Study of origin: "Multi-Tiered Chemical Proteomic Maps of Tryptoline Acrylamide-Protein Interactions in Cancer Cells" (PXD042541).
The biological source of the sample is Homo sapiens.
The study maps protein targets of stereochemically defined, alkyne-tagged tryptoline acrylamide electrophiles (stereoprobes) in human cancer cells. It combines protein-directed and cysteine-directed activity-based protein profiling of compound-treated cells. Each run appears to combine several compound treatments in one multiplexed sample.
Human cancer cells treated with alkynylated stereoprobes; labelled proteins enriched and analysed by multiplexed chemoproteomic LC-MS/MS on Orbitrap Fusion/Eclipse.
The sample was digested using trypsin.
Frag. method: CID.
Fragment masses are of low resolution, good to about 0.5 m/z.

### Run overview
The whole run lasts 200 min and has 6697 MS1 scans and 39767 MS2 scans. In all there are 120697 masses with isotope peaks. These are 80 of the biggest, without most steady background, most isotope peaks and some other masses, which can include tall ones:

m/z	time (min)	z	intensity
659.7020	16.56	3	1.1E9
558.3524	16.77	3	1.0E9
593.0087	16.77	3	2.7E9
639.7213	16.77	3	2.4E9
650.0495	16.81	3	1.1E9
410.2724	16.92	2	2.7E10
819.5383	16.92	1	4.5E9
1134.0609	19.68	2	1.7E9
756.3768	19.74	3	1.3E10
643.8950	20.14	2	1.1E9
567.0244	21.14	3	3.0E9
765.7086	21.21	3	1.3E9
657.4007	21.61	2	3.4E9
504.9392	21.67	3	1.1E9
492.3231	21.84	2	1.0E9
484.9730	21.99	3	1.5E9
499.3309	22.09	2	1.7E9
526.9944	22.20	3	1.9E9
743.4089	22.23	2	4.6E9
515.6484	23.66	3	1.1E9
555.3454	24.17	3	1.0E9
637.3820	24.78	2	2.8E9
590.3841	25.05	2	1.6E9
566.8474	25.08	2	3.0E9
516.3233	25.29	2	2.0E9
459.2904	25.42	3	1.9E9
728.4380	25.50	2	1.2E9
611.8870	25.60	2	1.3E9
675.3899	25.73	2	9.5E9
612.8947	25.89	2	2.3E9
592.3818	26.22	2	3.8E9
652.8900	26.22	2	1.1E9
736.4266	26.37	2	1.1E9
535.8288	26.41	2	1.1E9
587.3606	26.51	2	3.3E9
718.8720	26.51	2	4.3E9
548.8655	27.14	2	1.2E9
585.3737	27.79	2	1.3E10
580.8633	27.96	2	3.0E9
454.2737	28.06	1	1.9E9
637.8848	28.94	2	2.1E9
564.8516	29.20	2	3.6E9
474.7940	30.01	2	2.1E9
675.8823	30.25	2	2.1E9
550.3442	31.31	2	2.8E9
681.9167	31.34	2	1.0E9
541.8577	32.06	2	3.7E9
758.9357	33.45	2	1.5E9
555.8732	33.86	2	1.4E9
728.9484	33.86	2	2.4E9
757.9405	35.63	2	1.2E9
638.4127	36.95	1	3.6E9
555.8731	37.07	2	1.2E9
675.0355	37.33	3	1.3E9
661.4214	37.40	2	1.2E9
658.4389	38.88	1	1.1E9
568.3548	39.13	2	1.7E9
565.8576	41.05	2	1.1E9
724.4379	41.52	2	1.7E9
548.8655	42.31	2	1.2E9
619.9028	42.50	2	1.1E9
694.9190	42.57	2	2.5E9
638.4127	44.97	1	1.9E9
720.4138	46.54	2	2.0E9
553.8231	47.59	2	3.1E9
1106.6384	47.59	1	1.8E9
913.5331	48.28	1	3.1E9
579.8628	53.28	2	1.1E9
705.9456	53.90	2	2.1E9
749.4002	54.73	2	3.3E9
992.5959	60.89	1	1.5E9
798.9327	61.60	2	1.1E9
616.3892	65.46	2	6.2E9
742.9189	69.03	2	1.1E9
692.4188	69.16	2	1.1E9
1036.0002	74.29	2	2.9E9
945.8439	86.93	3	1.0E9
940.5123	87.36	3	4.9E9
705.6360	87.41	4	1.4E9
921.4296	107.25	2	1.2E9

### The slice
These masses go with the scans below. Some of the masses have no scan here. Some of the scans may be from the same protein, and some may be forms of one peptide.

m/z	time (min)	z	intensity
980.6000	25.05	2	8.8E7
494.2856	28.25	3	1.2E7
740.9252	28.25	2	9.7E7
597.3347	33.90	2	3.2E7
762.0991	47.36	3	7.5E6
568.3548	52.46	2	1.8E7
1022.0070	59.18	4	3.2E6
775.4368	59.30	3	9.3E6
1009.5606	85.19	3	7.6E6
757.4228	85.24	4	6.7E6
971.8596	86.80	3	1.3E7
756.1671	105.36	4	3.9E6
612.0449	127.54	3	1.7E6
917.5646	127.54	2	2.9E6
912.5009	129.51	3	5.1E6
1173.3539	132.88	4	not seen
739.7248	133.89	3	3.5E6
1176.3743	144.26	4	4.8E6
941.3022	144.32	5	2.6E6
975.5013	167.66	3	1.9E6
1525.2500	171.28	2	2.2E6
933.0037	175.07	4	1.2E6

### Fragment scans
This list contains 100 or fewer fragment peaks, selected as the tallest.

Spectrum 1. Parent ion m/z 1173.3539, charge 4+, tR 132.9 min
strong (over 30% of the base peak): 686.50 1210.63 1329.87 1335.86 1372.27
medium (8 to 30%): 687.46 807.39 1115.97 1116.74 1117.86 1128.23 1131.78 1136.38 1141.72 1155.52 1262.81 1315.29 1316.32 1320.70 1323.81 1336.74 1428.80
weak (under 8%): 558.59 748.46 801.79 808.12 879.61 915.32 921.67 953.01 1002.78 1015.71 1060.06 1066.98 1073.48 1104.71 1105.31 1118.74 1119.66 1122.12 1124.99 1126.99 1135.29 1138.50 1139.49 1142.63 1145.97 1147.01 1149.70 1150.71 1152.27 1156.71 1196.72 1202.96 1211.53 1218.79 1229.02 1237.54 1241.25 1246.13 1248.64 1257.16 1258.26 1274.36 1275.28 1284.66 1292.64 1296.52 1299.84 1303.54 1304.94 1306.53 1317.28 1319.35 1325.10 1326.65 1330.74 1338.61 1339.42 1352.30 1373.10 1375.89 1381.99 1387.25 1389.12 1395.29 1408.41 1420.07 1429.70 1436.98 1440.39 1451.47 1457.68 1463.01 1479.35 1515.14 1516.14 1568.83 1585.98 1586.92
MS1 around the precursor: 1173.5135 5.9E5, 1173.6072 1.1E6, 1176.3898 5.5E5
Labelled peaks:
y(6): 686.50
y(9) +DDV: 1015.71
y(20)(2+): 1136.38
b(7): 1002.78
b(8) +L: 1115.97
b(9) +L: 1229.02
b(10) +T: 1329.87
b(17)(2+): 1210.63
b(19)(2+) +PL: 1315.29
b(21)(2+) +IL: 1428.80
b(20)(2+) or y(34)(3+): 1372.27
y(6)+i: 687.46
b(10)+i: 1330.74
Plausible peptides:
- (+304.21)-SLAANLQLLTQGQSEQK(+304.21)PLILTEDDDEDDDVPEGVER isolated at M+1 [less likely, 25%]
- (+304.21)-SLAANLQLLTQGQSEQ(+0.98)K(+304.21)PLILTEDDDEDDDVPEGVER [less likely, 10%]
- (+304.21)-SLAAN(+0.98)LQLLTQGQSEQK(+304.21)PLILTEDDDEDDDVPEGVER [less likely, 10%]
- (+304.21)-SLAANLQLLTQGQ(+0.98)SEQK(+304.21)PLILTEDDDEDDDVPEGVER [less likely, 5%]

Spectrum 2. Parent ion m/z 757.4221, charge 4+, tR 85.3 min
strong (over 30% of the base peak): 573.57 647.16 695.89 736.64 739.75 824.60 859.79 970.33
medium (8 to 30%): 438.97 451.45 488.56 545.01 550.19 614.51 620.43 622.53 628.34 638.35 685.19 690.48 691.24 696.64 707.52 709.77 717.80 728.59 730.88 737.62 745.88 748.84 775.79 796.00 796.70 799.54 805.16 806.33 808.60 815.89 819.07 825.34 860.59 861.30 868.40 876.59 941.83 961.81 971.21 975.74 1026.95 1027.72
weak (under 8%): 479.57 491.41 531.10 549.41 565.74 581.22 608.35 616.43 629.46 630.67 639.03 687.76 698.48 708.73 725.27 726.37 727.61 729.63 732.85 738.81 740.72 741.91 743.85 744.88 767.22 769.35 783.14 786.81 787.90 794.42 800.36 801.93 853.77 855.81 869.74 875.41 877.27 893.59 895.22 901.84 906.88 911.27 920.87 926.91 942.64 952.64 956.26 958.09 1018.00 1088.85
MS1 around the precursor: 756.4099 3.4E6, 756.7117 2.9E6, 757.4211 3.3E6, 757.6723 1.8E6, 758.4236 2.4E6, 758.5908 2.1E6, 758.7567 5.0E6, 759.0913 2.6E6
Labelled peaks:
y(1) +K(+304.21): 451.45
y(2) +Y: 614.51
y(3) +N: 728.59
y(6)(2+) +DDK(+304.21): 695.89
y(7)(2+) +S: 739.75
y(9)(2+) +GL: 824.60
y(11)(2+) +FS: 941.83
y(12)(2+) +G: 970.33
y(13)(2+) +I: 1026.95
b(2) +(+304.21)-SV: 491.41
b(3) +E: 620.43
b(6) +QQV: 975.74
b(10)(2+): 690.48
b(13)(2+) +GLS: 819.07
b(9)(2+) or y(12)(3+): 647.16
b(14)(2+) or b(5): 876.59
y(3)+i: 729.63
Plausible peptides:
- (+304.21)-SVEQQVIGFSGLSDDK(+304.21)NYK(+304.21) [almost certain, 99%]

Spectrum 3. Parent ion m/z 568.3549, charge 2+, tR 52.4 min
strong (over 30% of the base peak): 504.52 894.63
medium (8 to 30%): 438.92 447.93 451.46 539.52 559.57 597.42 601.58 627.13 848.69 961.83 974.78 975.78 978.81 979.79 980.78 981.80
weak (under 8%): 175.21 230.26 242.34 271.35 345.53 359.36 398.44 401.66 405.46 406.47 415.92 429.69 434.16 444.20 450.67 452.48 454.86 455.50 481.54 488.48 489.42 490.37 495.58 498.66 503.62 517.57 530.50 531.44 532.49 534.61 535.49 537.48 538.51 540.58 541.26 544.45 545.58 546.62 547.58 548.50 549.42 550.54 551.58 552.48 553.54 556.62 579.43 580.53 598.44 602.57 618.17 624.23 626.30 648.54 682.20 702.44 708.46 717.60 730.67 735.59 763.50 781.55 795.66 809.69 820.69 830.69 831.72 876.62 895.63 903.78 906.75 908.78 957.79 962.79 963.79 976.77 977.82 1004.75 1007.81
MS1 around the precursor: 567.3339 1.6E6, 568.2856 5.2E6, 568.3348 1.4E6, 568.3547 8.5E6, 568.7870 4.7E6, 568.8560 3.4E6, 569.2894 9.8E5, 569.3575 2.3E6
Labelled peaks:
y(1) +R: 175.21
y(5): 601.58
y(6) +E: 730.67
b(2) +(+304.21)-TE: 535.49
b(3) +L: 648.54
b(4) +S: 735.59
b(5) +L: 848.69
b(6) +L: 961.83
b(4)-18: 717.60
b(5)-18: 830.69
precursor-18(2+): 559.57
y(5)+i: 602.57
b(5)-18+i: 831.72
b(6)+i: 962.79
Plausible peptides:
- (+304.21)-TELSLLR [highly likely, 90%]

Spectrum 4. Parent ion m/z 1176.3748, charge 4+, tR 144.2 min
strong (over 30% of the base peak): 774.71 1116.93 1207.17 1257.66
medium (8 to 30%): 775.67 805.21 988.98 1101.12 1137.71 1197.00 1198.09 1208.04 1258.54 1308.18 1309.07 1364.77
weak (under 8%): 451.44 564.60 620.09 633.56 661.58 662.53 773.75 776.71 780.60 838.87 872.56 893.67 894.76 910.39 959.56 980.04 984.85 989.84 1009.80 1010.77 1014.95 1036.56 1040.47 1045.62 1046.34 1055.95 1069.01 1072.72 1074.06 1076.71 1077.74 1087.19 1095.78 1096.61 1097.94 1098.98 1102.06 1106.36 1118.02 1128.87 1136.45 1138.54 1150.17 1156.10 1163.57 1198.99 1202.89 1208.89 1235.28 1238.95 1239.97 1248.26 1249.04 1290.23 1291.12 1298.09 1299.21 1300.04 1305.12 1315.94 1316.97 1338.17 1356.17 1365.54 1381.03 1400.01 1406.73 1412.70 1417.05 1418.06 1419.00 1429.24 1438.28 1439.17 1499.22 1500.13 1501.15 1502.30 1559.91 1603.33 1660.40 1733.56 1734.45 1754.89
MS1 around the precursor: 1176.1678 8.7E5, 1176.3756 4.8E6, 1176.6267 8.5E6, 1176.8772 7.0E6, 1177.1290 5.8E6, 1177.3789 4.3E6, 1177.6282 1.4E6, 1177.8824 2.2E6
Labelled peaks:
y(1) +K(+304.21): 451.44
y(2) +L: 564.60
y(5) +NSE: 894.76
y(6) +D: 1009.80
y(7) +Q: 1137.71
y(8) +T: 1238.95
b(3) +(+304.21)-ENI: 661.58
b(4) +I: 774.71
b(6) +PL: 984.85
b(7) +L: 1097.94
b(8) +V: 1197.00
b(9) +T: 1298.09
b(15)(2+): 988.98
b(17)(2+) +LT: 1095.78
b(3)+i: 662.53
b(4)+i: 775.67
y(6)+i: 1010.77
b(7)+i: 1098.98
y(7)+i: 1138.54
y(8)+i: 1239.97
Plausible peptides:
- (+304.21)-ENIIPLLVTSNSDQFLTTPDGDEK(+304.21)DITQDNSELK(+304.21) [almost certain, 99%]

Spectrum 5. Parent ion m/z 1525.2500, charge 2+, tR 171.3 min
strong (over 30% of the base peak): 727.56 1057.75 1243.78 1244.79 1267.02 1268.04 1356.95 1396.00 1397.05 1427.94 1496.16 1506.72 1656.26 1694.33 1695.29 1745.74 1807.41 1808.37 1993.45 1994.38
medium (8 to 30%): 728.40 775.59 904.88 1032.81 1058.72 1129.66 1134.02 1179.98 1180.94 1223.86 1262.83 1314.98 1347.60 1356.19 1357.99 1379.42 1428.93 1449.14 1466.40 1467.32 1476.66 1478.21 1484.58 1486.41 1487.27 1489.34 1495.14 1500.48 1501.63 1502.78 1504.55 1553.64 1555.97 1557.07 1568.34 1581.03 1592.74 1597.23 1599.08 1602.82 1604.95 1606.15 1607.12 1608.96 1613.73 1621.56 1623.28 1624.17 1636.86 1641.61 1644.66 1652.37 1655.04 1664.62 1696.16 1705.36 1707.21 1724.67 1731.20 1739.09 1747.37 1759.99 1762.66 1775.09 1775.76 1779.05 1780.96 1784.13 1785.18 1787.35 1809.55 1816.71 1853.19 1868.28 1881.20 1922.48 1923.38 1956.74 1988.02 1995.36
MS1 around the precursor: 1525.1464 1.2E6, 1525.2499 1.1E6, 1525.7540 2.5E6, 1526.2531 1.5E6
Labelled peaks:
y(7): 904.88
y(8) +Q: 1032.81
y(9) +F: 1179.98
y(10) +S: 1267.02
y(11) +E: 1396.00
y(12) +V: 1495.14
y(13) +Q: 1623.28
y(14) +A: 1694.33
y(15) +L: 1807.41
y(17) +AD: 1993.45
b(3) +(+304.21)-FC(+57.02)D: 727.56
b(6) +SQD: 1057.75
b(8) +AD: 1243.78
b(9) +L: 1356.95
b(10) +A: 1427.94
b(11) +Q: 1555.97
b(12) +V: 1655.04
b(13) +E: 1784.13
b(14)-18: 1853.19
b(3)+i: 728.40
b(6)+i: 1058.72
b(8)+i: 1244.79
y(10)+i: 1268.04
b(9)+i: 1357.99
y(11)+i: 1397.05
b(10)+i: 1428.93
y(13)+i: 1624.17
y(14)+i: 1695.29
b(13)+i: 1785.18
y(15)+i: 1808.37
y(17)+i: 1994.38
Plausible peptides:
- (+304.21)-FC(+57.02)DSQDADLAQVESFQELNFLLR [almost certain, 99%]

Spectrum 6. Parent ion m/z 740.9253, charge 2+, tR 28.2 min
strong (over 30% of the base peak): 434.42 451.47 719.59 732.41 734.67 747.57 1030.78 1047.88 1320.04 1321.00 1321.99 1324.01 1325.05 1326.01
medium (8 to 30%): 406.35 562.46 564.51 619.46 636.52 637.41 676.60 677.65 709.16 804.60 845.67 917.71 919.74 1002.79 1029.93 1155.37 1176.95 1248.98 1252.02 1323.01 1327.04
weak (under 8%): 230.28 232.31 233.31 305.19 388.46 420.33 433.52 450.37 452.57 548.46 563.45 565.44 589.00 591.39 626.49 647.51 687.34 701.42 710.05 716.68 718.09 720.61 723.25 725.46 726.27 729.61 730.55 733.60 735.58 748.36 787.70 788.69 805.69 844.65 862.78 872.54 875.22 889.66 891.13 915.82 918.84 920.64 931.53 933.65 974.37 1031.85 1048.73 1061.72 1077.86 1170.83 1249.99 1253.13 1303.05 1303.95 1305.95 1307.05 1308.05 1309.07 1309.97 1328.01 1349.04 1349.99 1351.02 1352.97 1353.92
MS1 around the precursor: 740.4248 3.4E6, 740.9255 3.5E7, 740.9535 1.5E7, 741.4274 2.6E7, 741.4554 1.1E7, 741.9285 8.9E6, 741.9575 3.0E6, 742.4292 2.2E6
Labelled peaks:
y(1) +K(+304.21): 451.47
y(3) +PW: 734.67
y(4) +Q: 862.78
y(5) +G: 919.74
y(6) +Q: 1047.88
b(1) +(+304.21)-E: 434.42
b(2) +Q: 562.46
b(3) +G: 619.46
b(4) +Q: 747.57
b(5) +P: 844.65
b(6) +W: 1030.78
y(1)-18: 433.52
y(3)-18: 716.68
y(4)-17: 845.67
b(4)-18: 729.61
a(1): 406.35
precursor-18(2+): 732.41
y(1)+i: 452.57
b(2)+i: 563.45
y(3)+i: 735.58
y(5)+i: 920.64
b(6)+i: 1031.85
y(6)+i: 1048.73
Plausible peptides:
- (+304.21)-EQGQPWK(+304.21) [almost certain, 99%]

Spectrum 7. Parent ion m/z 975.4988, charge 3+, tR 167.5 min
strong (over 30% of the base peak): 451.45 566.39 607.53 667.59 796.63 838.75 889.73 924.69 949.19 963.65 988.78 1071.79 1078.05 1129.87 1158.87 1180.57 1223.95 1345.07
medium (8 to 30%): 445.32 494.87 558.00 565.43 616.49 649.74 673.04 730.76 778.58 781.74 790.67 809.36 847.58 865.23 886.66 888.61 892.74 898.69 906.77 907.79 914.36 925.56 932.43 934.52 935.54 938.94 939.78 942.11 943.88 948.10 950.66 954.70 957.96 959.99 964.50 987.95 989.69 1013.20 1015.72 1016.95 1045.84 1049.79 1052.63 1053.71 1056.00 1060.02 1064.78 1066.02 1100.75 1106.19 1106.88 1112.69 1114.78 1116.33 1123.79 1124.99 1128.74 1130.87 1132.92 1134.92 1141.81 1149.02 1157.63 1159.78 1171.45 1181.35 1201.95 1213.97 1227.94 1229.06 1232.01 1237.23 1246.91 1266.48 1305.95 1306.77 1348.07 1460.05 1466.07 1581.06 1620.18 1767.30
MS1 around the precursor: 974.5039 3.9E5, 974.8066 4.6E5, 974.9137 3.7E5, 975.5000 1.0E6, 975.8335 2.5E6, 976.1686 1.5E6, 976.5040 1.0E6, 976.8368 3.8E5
Labelled peaks:
y(1) +K(+304.21): 451.45
y(2) +D: 566.39
y(3) +T: 667.59
y(4) +E: 796.63
y(5) +Q: 924.69
y(6) +F: 1071.79
y(7) +S: 1158.87
y(8) +F: 1305.95
y(10) +DC(+57.02): 1581.06
y(11)(2+) +L: 847.58
b(5): 790.67
b(6) +V: 889.73
b(7) +V: 988.78
b(8) +G: 1045.84
b(9) +S: 1132.92
b(10) +V: 1232.01
b(10)(2+): 616.49
b(11) +L: 1345.07
b(11)(2+): 673.04
b(12) +D: 1460.05
b(12)(2+): 730.76
b(18)(2+): 1129.87
b(19)(2+) +T: 1180.57
y(7)-17: 1141.81
y(11)-18(2+): 838.75
b(10)-18(2+): 607.53
b(19)-18(2+): 1171.45
y(5)+i: 925.56
b(7)+i: 989.69
y(7)+i: 1159.78
y(8)+i: 1306.77
Plausible peptides:
- (+304.21)-ALADDVVGSVLDC(+57.02)FSFQETDK(+304.21) [almost certain, 99%]

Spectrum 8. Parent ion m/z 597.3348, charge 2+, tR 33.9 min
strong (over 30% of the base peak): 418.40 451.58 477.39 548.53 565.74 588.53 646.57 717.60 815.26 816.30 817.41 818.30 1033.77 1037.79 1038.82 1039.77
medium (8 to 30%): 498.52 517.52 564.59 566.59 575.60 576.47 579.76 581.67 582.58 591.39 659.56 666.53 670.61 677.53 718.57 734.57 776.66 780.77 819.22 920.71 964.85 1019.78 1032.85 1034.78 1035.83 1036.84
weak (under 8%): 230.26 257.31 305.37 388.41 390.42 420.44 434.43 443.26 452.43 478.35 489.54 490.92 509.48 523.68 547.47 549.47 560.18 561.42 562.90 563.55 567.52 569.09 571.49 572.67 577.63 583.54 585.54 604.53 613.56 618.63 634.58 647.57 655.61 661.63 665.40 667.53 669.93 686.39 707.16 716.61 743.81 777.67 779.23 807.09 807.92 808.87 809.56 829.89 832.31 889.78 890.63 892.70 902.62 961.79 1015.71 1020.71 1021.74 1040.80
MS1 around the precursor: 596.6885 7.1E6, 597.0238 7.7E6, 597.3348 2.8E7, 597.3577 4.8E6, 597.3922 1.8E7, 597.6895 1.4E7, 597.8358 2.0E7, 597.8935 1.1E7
Labelled peaks:
y(6): 717.60
b(2) +(+304.21)-GD: 477.39
b(5) +VGT: 734.57
b(6) +W: 920.71
b(7) +V: 1019.78
y(3)-17: 443.26
a(3): 548.53
precursor-18(2+): 588.53
b(2)+i: 478.35
y(6)+i: 718.57
b(7)+i: 1020.71
Plausible peptides:
- (+304.21)-GDVGTWVR [almost certain, 98%]

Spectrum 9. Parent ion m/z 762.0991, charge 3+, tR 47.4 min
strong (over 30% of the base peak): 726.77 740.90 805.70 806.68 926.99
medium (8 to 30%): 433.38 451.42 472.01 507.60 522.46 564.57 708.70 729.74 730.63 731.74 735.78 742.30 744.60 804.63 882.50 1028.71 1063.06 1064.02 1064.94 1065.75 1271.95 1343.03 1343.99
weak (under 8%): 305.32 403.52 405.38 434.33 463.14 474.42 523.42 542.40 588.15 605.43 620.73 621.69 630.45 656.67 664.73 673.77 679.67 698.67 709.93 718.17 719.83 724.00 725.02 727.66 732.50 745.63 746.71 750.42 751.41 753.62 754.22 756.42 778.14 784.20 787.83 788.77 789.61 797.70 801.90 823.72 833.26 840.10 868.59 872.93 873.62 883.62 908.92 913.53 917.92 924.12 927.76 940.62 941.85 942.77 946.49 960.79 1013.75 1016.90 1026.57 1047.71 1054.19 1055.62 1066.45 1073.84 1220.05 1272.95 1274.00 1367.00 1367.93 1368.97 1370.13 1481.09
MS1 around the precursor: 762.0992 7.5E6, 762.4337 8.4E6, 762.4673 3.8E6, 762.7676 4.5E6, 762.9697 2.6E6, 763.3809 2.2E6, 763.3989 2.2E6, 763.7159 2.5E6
Labelled peaks:
y(1) +K(+304.21): 451.42
y(2) +A: 522.46
y(3) +V: 621.69
y(4) +S: 708.70
y(5) +P: 805.70
y(6) +H: 942.77
y(6)(2+): 472.01
y(7) +A: 1013.75
y(7)(2+): 507.60
y(11)(2+): 729.74
y(12)(2+) +P: 778.14
y(15)(2+) +PSL: 926.99
b(1) +(+304.21)-Q: 433.38
b(4) +PSL: 730.63
b(6) +PL: 940.62
b(9) +SED: 1271.95
b(10) +A: 1343.03
b(1)+i: 434.33
y(2)+i: 523.42
b(4)+i: 731.74
y(5)+i: 806.68
b(9)+i: 1272.95
b(10)+i: 1343.99
Plausible peptides:
- (+304.21)-QPSLPLSEDAHPSVAK(+304.21) [almost certain, 99%]

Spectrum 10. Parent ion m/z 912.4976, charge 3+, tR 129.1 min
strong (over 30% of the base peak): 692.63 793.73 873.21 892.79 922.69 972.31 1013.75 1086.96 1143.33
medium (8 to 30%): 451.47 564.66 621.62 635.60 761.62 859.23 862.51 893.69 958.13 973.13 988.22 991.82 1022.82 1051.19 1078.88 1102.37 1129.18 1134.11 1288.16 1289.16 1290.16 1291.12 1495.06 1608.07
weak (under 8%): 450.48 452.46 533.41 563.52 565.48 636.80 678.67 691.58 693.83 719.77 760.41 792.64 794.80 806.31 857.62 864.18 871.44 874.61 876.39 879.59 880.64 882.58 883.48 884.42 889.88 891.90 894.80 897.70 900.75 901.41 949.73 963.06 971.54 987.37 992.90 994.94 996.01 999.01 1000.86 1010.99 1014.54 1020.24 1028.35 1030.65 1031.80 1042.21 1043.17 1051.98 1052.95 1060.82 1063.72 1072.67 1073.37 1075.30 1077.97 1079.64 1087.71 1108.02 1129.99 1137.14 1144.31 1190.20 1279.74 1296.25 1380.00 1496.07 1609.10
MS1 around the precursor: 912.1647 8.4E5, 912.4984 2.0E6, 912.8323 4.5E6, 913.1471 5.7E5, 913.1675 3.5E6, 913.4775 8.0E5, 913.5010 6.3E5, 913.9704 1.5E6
Labelled peaks:
y(1) +K(+304.21): 451.47
y(2) +L: 564.66
y(3) +A: 635.60
y(4) +G: 692.63
y(5) +T: 793.73
y(6) +V: 892.79
y(7) +V: 991.82
y(9)(2+) +IH: 621.62
y(15)(2+): 988.22
y(17)(2+) +LD: 1102.37
b(4): 761.62
b(6) +ST: 949.73
b(7) +E: 1078.88
b(9) +WD: 1380.00
b(11) +DI: 1608.07
b(12)(2+) +H: 873.21
b(13)(2+) +V: 922.69
b(14)(2+) +V: 972.31
b(15)(2+) +T: 1022.82
b(16)(2+) +G: 1051.19
b(17)(2+) +A: 1086.96
b(18)(2+) +L: 1143.33
b(15)-18(2+): 1013.75
y(1)+i: 452.46
y(2)+i: 565.48
y(3)+i: 636.80
y(4)+i: 693.83
y(5)+i: 794.80
y(6)+i: 893.69
y(7)+i: 992.90
b(11)+i: 1609.10
Plausible peptides:
- (+304.21)-LDLDSTEWDDIHVVTGALK(+304.21) [almost certain, 99%]

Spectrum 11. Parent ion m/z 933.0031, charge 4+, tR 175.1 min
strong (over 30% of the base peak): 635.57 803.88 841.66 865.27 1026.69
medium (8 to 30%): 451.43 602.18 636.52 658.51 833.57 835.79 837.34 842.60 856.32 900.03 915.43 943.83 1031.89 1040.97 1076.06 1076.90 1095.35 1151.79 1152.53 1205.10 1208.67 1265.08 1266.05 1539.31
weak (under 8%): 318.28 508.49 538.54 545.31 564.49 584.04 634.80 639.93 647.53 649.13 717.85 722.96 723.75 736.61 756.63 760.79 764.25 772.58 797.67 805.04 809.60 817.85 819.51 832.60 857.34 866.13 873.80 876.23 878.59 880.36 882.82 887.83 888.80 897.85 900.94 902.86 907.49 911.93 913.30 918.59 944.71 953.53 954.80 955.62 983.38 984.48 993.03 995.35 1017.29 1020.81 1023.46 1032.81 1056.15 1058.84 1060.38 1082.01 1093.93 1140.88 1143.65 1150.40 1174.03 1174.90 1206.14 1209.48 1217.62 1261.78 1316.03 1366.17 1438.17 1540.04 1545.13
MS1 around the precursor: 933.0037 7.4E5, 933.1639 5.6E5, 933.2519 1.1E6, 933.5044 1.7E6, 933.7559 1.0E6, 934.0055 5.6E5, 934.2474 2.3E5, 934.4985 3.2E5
Labelled peaks:
y(1) +K(+304.21): 451.43
y(2) +S: 538.54
y(3) +P: 635.57
y(4) +T: 736.61
y(12)(2+): 835.79
y(13)(2+) +E: 900.03
b(5): 832.60
b(16)(2+): 1095.35
b(17)(2+) +I: 1151.79
b(19)(2+) +LL: 1265.08
y(5) or b(12)(2+): 837.34
y(3)+i: 636.52
Plausible peptides:
- (+304.21)-DIVSIQELIEVEEEEEILLNSYTTPSK(+304.21) [highly likely, 90%]

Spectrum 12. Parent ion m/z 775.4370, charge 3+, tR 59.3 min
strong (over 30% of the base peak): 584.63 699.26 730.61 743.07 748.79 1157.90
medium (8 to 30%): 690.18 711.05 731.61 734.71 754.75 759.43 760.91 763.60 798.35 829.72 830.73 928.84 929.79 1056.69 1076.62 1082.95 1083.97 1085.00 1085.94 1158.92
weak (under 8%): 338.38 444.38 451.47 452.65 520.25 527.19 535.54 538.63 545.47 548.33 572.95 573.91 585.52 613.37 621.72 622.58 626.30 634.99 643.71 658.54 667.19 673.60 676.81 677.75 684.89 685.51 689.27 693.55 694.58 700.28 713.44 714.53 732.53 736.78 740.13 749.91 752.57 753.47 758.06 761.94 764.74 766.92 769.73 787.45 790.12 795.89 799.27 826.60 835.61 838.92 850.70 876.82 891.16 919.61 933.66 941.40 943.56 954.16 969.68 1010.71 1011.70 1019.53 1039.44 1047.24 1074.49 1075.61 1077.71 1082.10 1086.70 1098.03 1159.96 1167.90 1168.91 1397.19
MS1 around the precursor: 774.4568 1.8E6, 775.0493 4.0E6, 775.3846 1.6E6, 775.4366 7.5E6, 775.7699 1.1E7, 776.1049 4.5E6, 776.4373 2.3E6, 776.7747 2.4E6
Labelled peaks:
y(5): 545.47
y(6) +Q: 673.60
y(7) +G: 730.61
y(8) +V: 829.72
y(9) +V: 928.84
y(10) +Q: 1056.69
y(11) +T: 1157.90
y(13)(2+) +LD: 693.55
b(7): 1167.90
b(7)(2+): 584.63
b(9)(2+) +TQ: 699.26
b(10)(2+) +V: 748.79
b(11)(2+) +V: 798.35
b(12)(2+) +G: 826.60
b(15)(2+) +QTG: 969.68
b(3)-17: 658.54
b(9)-18(2+): 690.18
y(7)+i: 731.61
y(8)+i: 830.73
y(11)+i: 1158.92
b(7)+i: 1168.91
Plausible peptides:
- (+304.21)-VRDTYLDTQVVGQTGVIR [almost certain, 99%]

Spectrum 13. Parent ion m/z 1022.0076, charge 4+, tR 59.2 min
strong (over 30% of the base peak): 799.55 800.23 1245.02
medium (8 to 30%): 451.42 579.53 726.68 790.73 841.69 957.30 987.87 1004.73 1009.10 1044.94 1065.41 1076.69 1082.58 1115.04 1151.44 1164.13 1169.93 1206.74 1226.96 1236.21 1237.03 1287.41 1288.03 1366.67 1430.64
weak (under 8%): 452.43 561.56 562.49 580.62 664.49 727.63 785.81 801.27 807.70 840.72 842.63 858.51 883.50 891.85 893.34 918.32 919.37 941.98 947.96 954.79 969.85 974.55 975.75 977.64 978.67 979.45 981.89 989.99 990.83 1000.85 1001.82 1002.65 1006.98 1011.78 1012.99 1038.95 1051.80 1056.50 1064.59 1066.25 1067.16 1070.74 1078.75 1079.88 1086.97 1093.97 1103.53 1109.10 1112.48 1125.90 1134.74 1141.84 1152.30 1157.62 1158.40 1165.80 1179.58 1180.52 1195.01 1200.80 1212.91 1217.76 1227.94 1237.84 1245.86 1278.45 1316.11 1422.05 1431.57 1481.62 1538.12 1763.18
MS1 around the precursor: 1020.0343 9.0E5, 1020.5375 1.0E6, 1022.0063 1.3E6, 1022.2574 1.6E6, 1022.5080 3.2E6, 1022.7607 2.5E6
Labelled peaks:
y(1) +K(+304.21): 451.42
y(2) +Q: 579.53
y(3) +F: 726.68
y(4) +D: 841.69
y(5) +L: 954.79
y(6) +G: 1011.78
y(7) +N: 1125.90
y(8) +T: 1226.96
y(21)(2+): 1245.02
b(3) +(+304.21)-MNN: 664.49
b(6) +PSE: 977.64
b(7) +T: 1078.75
b(8) +S: 1165.80
b(9)(2+) +K(+304.21): 799.55
b(12)(2+) +PSM: 957.30
b(14)(2+) +ES: 1065.41
b(15)(2+) +G: 1093.97
b(16)(2+) +D: 1151.44
b(18)(2+) +GN: 1237.03
b(19)(2+) +T: 1287.41
b(22)(2+) +GTQ: 1430.64
b(24)(2+) +TN: 1538.12
y(2)-18: 561.56
b(9)-18(2+): 790.73
y(1)+i: 452.43
y(2)+i: 580.62
y(3)+i: 727.63
y(4)+i: 842.63
b(6)+i: 978.67
b(7)+i: 1079.88
y(8)+i: 1227.94
Plausible peptides:
- (+304.21)-MNNPSETSK(+304.21)PSMESGDGNTGTQTNGLDFQK(+304.21) [almost certain, 99%]

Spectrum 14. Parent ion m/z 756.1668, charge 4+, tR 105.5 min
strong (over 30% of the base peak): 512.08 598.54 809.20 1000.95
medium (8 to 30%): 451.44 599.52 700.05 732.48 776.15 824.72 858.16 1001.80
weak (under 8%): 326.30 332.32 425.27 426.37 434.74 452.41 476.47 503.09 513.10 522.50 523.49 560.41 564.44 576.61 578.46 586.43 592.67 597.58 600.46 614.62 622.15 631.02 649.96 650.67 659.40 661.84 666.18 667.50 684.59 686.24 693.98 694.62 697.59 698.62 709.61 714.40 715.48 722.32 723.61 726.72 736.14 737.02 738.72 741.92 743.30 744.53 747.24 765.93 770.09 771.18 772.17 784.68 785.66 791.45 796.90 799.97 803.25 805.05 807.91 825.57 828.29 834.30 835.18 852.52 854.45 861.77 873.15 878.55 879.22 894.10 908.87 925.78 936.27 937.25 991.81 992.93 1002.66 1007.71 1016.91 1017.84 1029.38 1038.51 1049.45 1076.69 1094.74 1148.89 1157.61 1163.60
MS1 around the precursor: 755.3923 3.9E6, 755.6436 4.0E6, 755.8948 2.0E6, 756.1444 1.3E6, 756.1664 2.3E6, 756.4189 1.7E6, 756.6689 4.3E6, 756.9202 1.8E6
Labelled peaks:
y(1) +K(+304.21): 451.44
y(2) +F: 598.54
y(3) +V: 697.59
y(5) +PM: 925.78
y(6)(2+) +P: 512.08
y(9)(2+) +TDE: 684.59
b(11)(2+): 936.27
b(12)(2+) +E: 1000.95
y(10)-18(2+): 732.48
y(1)+i: 452.41
y(2)+i: 599.52
y(3)+i: 698.62
Plausible peptides:
- (+304.21)-EK(+304.21)FEGVELNTDEPPMVFK(+304.21) [almost certain, 99%]

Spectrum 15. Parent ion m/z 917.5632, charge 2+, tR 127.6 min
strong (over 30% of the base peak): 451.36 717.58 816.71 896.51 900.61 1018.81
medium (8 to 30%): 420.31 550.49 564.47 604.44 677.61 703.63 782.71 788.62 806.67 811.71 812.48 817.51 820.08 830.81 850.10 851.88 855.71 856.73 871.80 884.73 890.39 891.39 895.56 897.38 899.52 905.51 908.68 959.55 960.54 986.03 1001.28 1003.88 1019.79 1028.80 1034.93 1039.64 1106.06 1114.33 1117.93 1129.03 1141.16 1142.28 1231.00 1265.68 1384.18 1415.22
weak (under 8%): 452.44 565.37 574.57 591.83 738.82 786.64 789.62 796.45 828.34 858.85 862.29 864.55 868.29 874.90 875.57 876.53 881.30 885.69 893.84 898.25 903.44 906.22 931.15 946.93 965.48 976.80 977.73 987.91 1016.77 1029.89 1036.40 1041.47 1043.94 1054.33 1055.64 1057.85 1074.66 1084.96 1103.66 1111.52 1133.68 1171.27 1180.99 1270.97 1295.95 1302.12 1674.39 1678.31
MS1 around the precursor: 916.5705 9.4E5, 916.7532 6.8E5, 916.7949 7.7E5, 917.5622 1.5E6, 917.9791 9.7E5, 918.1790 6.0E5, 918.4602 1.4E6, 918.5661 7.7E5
Labelled peaks:
y(1) +K(+304.21): 451.36
y(2) +L: 564.47
y(3) +L: 677.61
y(4) +E: 806.67
y(6) +PD: 1018.81
y(7) +V: 1117.93
y(8) +L: 1231.00
y(9) +A: 1302.12
b(1) +(+304.21)-D: 420.31
b(3) +LA: 604.44
b(4) +L: 717.58
b(5) +V: 816.71
b(7) +PD: 1028.80
b(9) +EL: 1270.97
y(4)-18 or a(5): 788.62
precursor-18(2+): 908.68
y(1)+i: 452.44
b(5)+i: 817.51
y(6)+i: 1019.79
b(7)+i: 1029.89
Plausible peptides:
- (+304.21)-DLALVPDELLK(+304.21) [almost certain, 99%]

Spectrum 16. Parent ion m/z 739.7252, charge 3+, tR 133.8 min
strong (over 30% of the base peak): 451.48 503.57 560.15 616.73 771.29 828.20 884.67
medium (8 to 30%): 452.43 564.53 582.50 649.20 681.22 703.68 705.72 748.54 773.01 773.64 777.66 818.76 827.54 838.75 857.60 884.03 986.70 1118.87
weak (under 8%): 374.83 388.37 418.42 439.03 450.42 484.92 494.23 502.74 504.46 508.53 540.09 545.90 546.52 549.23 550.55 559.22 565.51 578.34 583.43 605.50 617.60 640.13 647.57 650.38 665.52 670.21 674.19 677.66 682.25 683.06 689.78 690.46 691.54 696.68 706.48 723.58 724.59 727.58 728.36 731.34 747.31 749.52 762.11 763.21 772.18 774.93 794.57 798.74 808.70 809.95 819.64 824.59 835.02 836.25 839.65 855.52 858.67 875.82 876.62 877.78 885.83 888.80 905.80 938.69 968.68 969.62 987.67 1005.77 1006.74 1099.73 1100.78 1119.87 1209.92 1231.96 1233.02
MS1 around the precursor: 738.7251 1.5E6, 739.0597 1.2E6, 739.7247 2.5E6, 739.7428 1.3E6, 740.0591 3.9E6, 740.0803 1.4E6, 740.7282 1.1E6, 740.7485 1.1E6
Labelled peaks:
y(1) +K(+304.21): 451.48
y(2) +M: 582.50
y(4) +DC(+57.02): 857.60
y(5) +E: 986.70
y(6) +I: 1099.73
b(1) +(+304.21)-I: 418.42
b(4) +C(+57.02)AV: 748.54
b(5) +Q: 876.62
b(6) +E: 1005.77
b(6)(2+): 503.57
b(7) +I: 1118.87
b(7)(2+): 560.15
b(8)(2+) +I: 616.73
b(9)(2+) +E: 681.22
b(11)(2+) +DC(+57.02): 818.76
b(12)(2+) +M: 884.03
y(2)-18: 564.53
y(1)+i: 452.43
y(2)+i: 583.43
b(4)+i: 749.52
b(6)+i: 1006.74
b(7)+i: 1119.87
Plausible peptides:
- (+304.21)-IC(+57.02)AVQEIIEDC(+57.02)MK(+304.21) [almost certain, 99%]

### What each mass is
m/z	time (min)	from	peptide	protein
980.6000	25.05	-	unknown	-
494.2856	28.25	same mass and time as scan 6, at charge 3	(+304.21)-EQGQPWK(+304.21)	CLEC2D
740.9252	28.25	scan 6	(+304.21)-EQGQPWK(+304.21)	CLEC2D
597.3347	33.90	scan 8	(+304.21)-GDVGTWVR	TBCD
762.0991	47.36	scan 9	(+304.21)-QPSLPLSEDAHPSVAK(+304.21)	BAG5
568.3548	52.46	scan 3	(+304.21)-TELSLLR	TAPT1
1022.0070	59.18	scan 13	(+304.21)-MNNPSETSK(+304.21)PSMESGDGNTGTQTNGLDFQK(+304.21)	POU2F1
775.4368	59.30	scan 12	(+304.21)-VRDTYLDTQVVGQTGVIR	SUPT5H
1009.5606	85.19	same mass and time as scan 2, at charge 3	(+304.21)-SVEQQVIGFSGLSDDK(+304.21)NYK(+304.21)	BAG5
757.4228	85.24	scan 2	(+304.21)-SVEQQVIGFSGLSDDK(+304.21)NYK(+304.21)	BAG5
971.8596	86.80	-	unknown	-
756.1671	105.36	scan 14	(+304.21)-EK(+304.21)FEGVELNTDEPPMVFK(+304.21)	USP14
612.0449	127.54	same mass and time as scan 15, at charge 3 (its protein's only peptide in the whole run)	(+304.21)-DLALVPDELLK(+304.21)	MAST2 (rests on one peptide)
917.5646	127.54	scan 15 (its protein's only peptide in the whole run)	(+304.21)-DLALVPDELLK(+304.21)	MAST2 (rests on one peptide)
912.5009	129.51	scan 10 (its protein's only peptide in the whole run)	(+304.21)-LDLDSTEWDDIHVVTGALK(+304.21)	ARHGAP9 (rests on one peptide)
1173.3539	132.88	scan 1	(+304.21)-SLAANLQLLTQGQSEQK(+304.21)PLILTEDDDEDDDVPEGVER isolated at M+1 (only a guess)	TBCD, if the peptide is right
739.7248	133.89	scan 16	(+304.21)-IC(+57.02)AVQEIIEDC(+57.02)MK(+304.21)	BAG5
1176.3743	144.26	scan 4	(+304.21)-ENIIPLLVTSNSDQFLTTPDGDEK(+304.21)DITQDNSELK(+304.21)	TAPT1
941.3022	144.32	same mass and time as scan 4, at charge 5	(+304.21)-ENIIPLLVTSNSDQFLTTPDGDEK(+304.21)DITQDNSELK(+304.21)	TAPT1
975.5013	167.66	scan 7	(+304.21)-ALADDVVGSVLDC(+57.02)FSFQETDK(+304.21)	TBCD
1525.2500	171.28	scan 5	(+304.21)-FC(+57.02)DSQDADLAQVESFQELNFLLR	CLEC2D
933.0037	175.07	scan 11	(+304.21)-DIVSIQELIEVEEEEEILLNSYTTPSK(+304.21)	POLA2

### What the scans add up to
- Scans 2, 9 and 16: 3 peptides of BAG family molecular chaperone regulator 5 (BAG5, Q9UL15). These scans cover residues 22-40, 156-168 and 170-185 of its 447 residues.
- Scans 3 and 4: 2 peptides of Transmembrane anterior posterior transformation protein 1 homolog (TAPT1, Q6NXT6). These scans cover residues 66-72 and 512-545 of its 567 residues.
- Scans 5 and 6: 2 peptides of C-type lectin domain family 2 member D (CLEC2D, Q9UHP7). These scans cover residues 102-124 and 138-144 of its 191 residues.
- Scans 7 and 8: 2 peptides of Tubulin-specific chaperone D (TBCD, Q9BTW9). These scans cover residues 394-414 and 865-872 of its 1192 residues. Scan 1 may belong here too.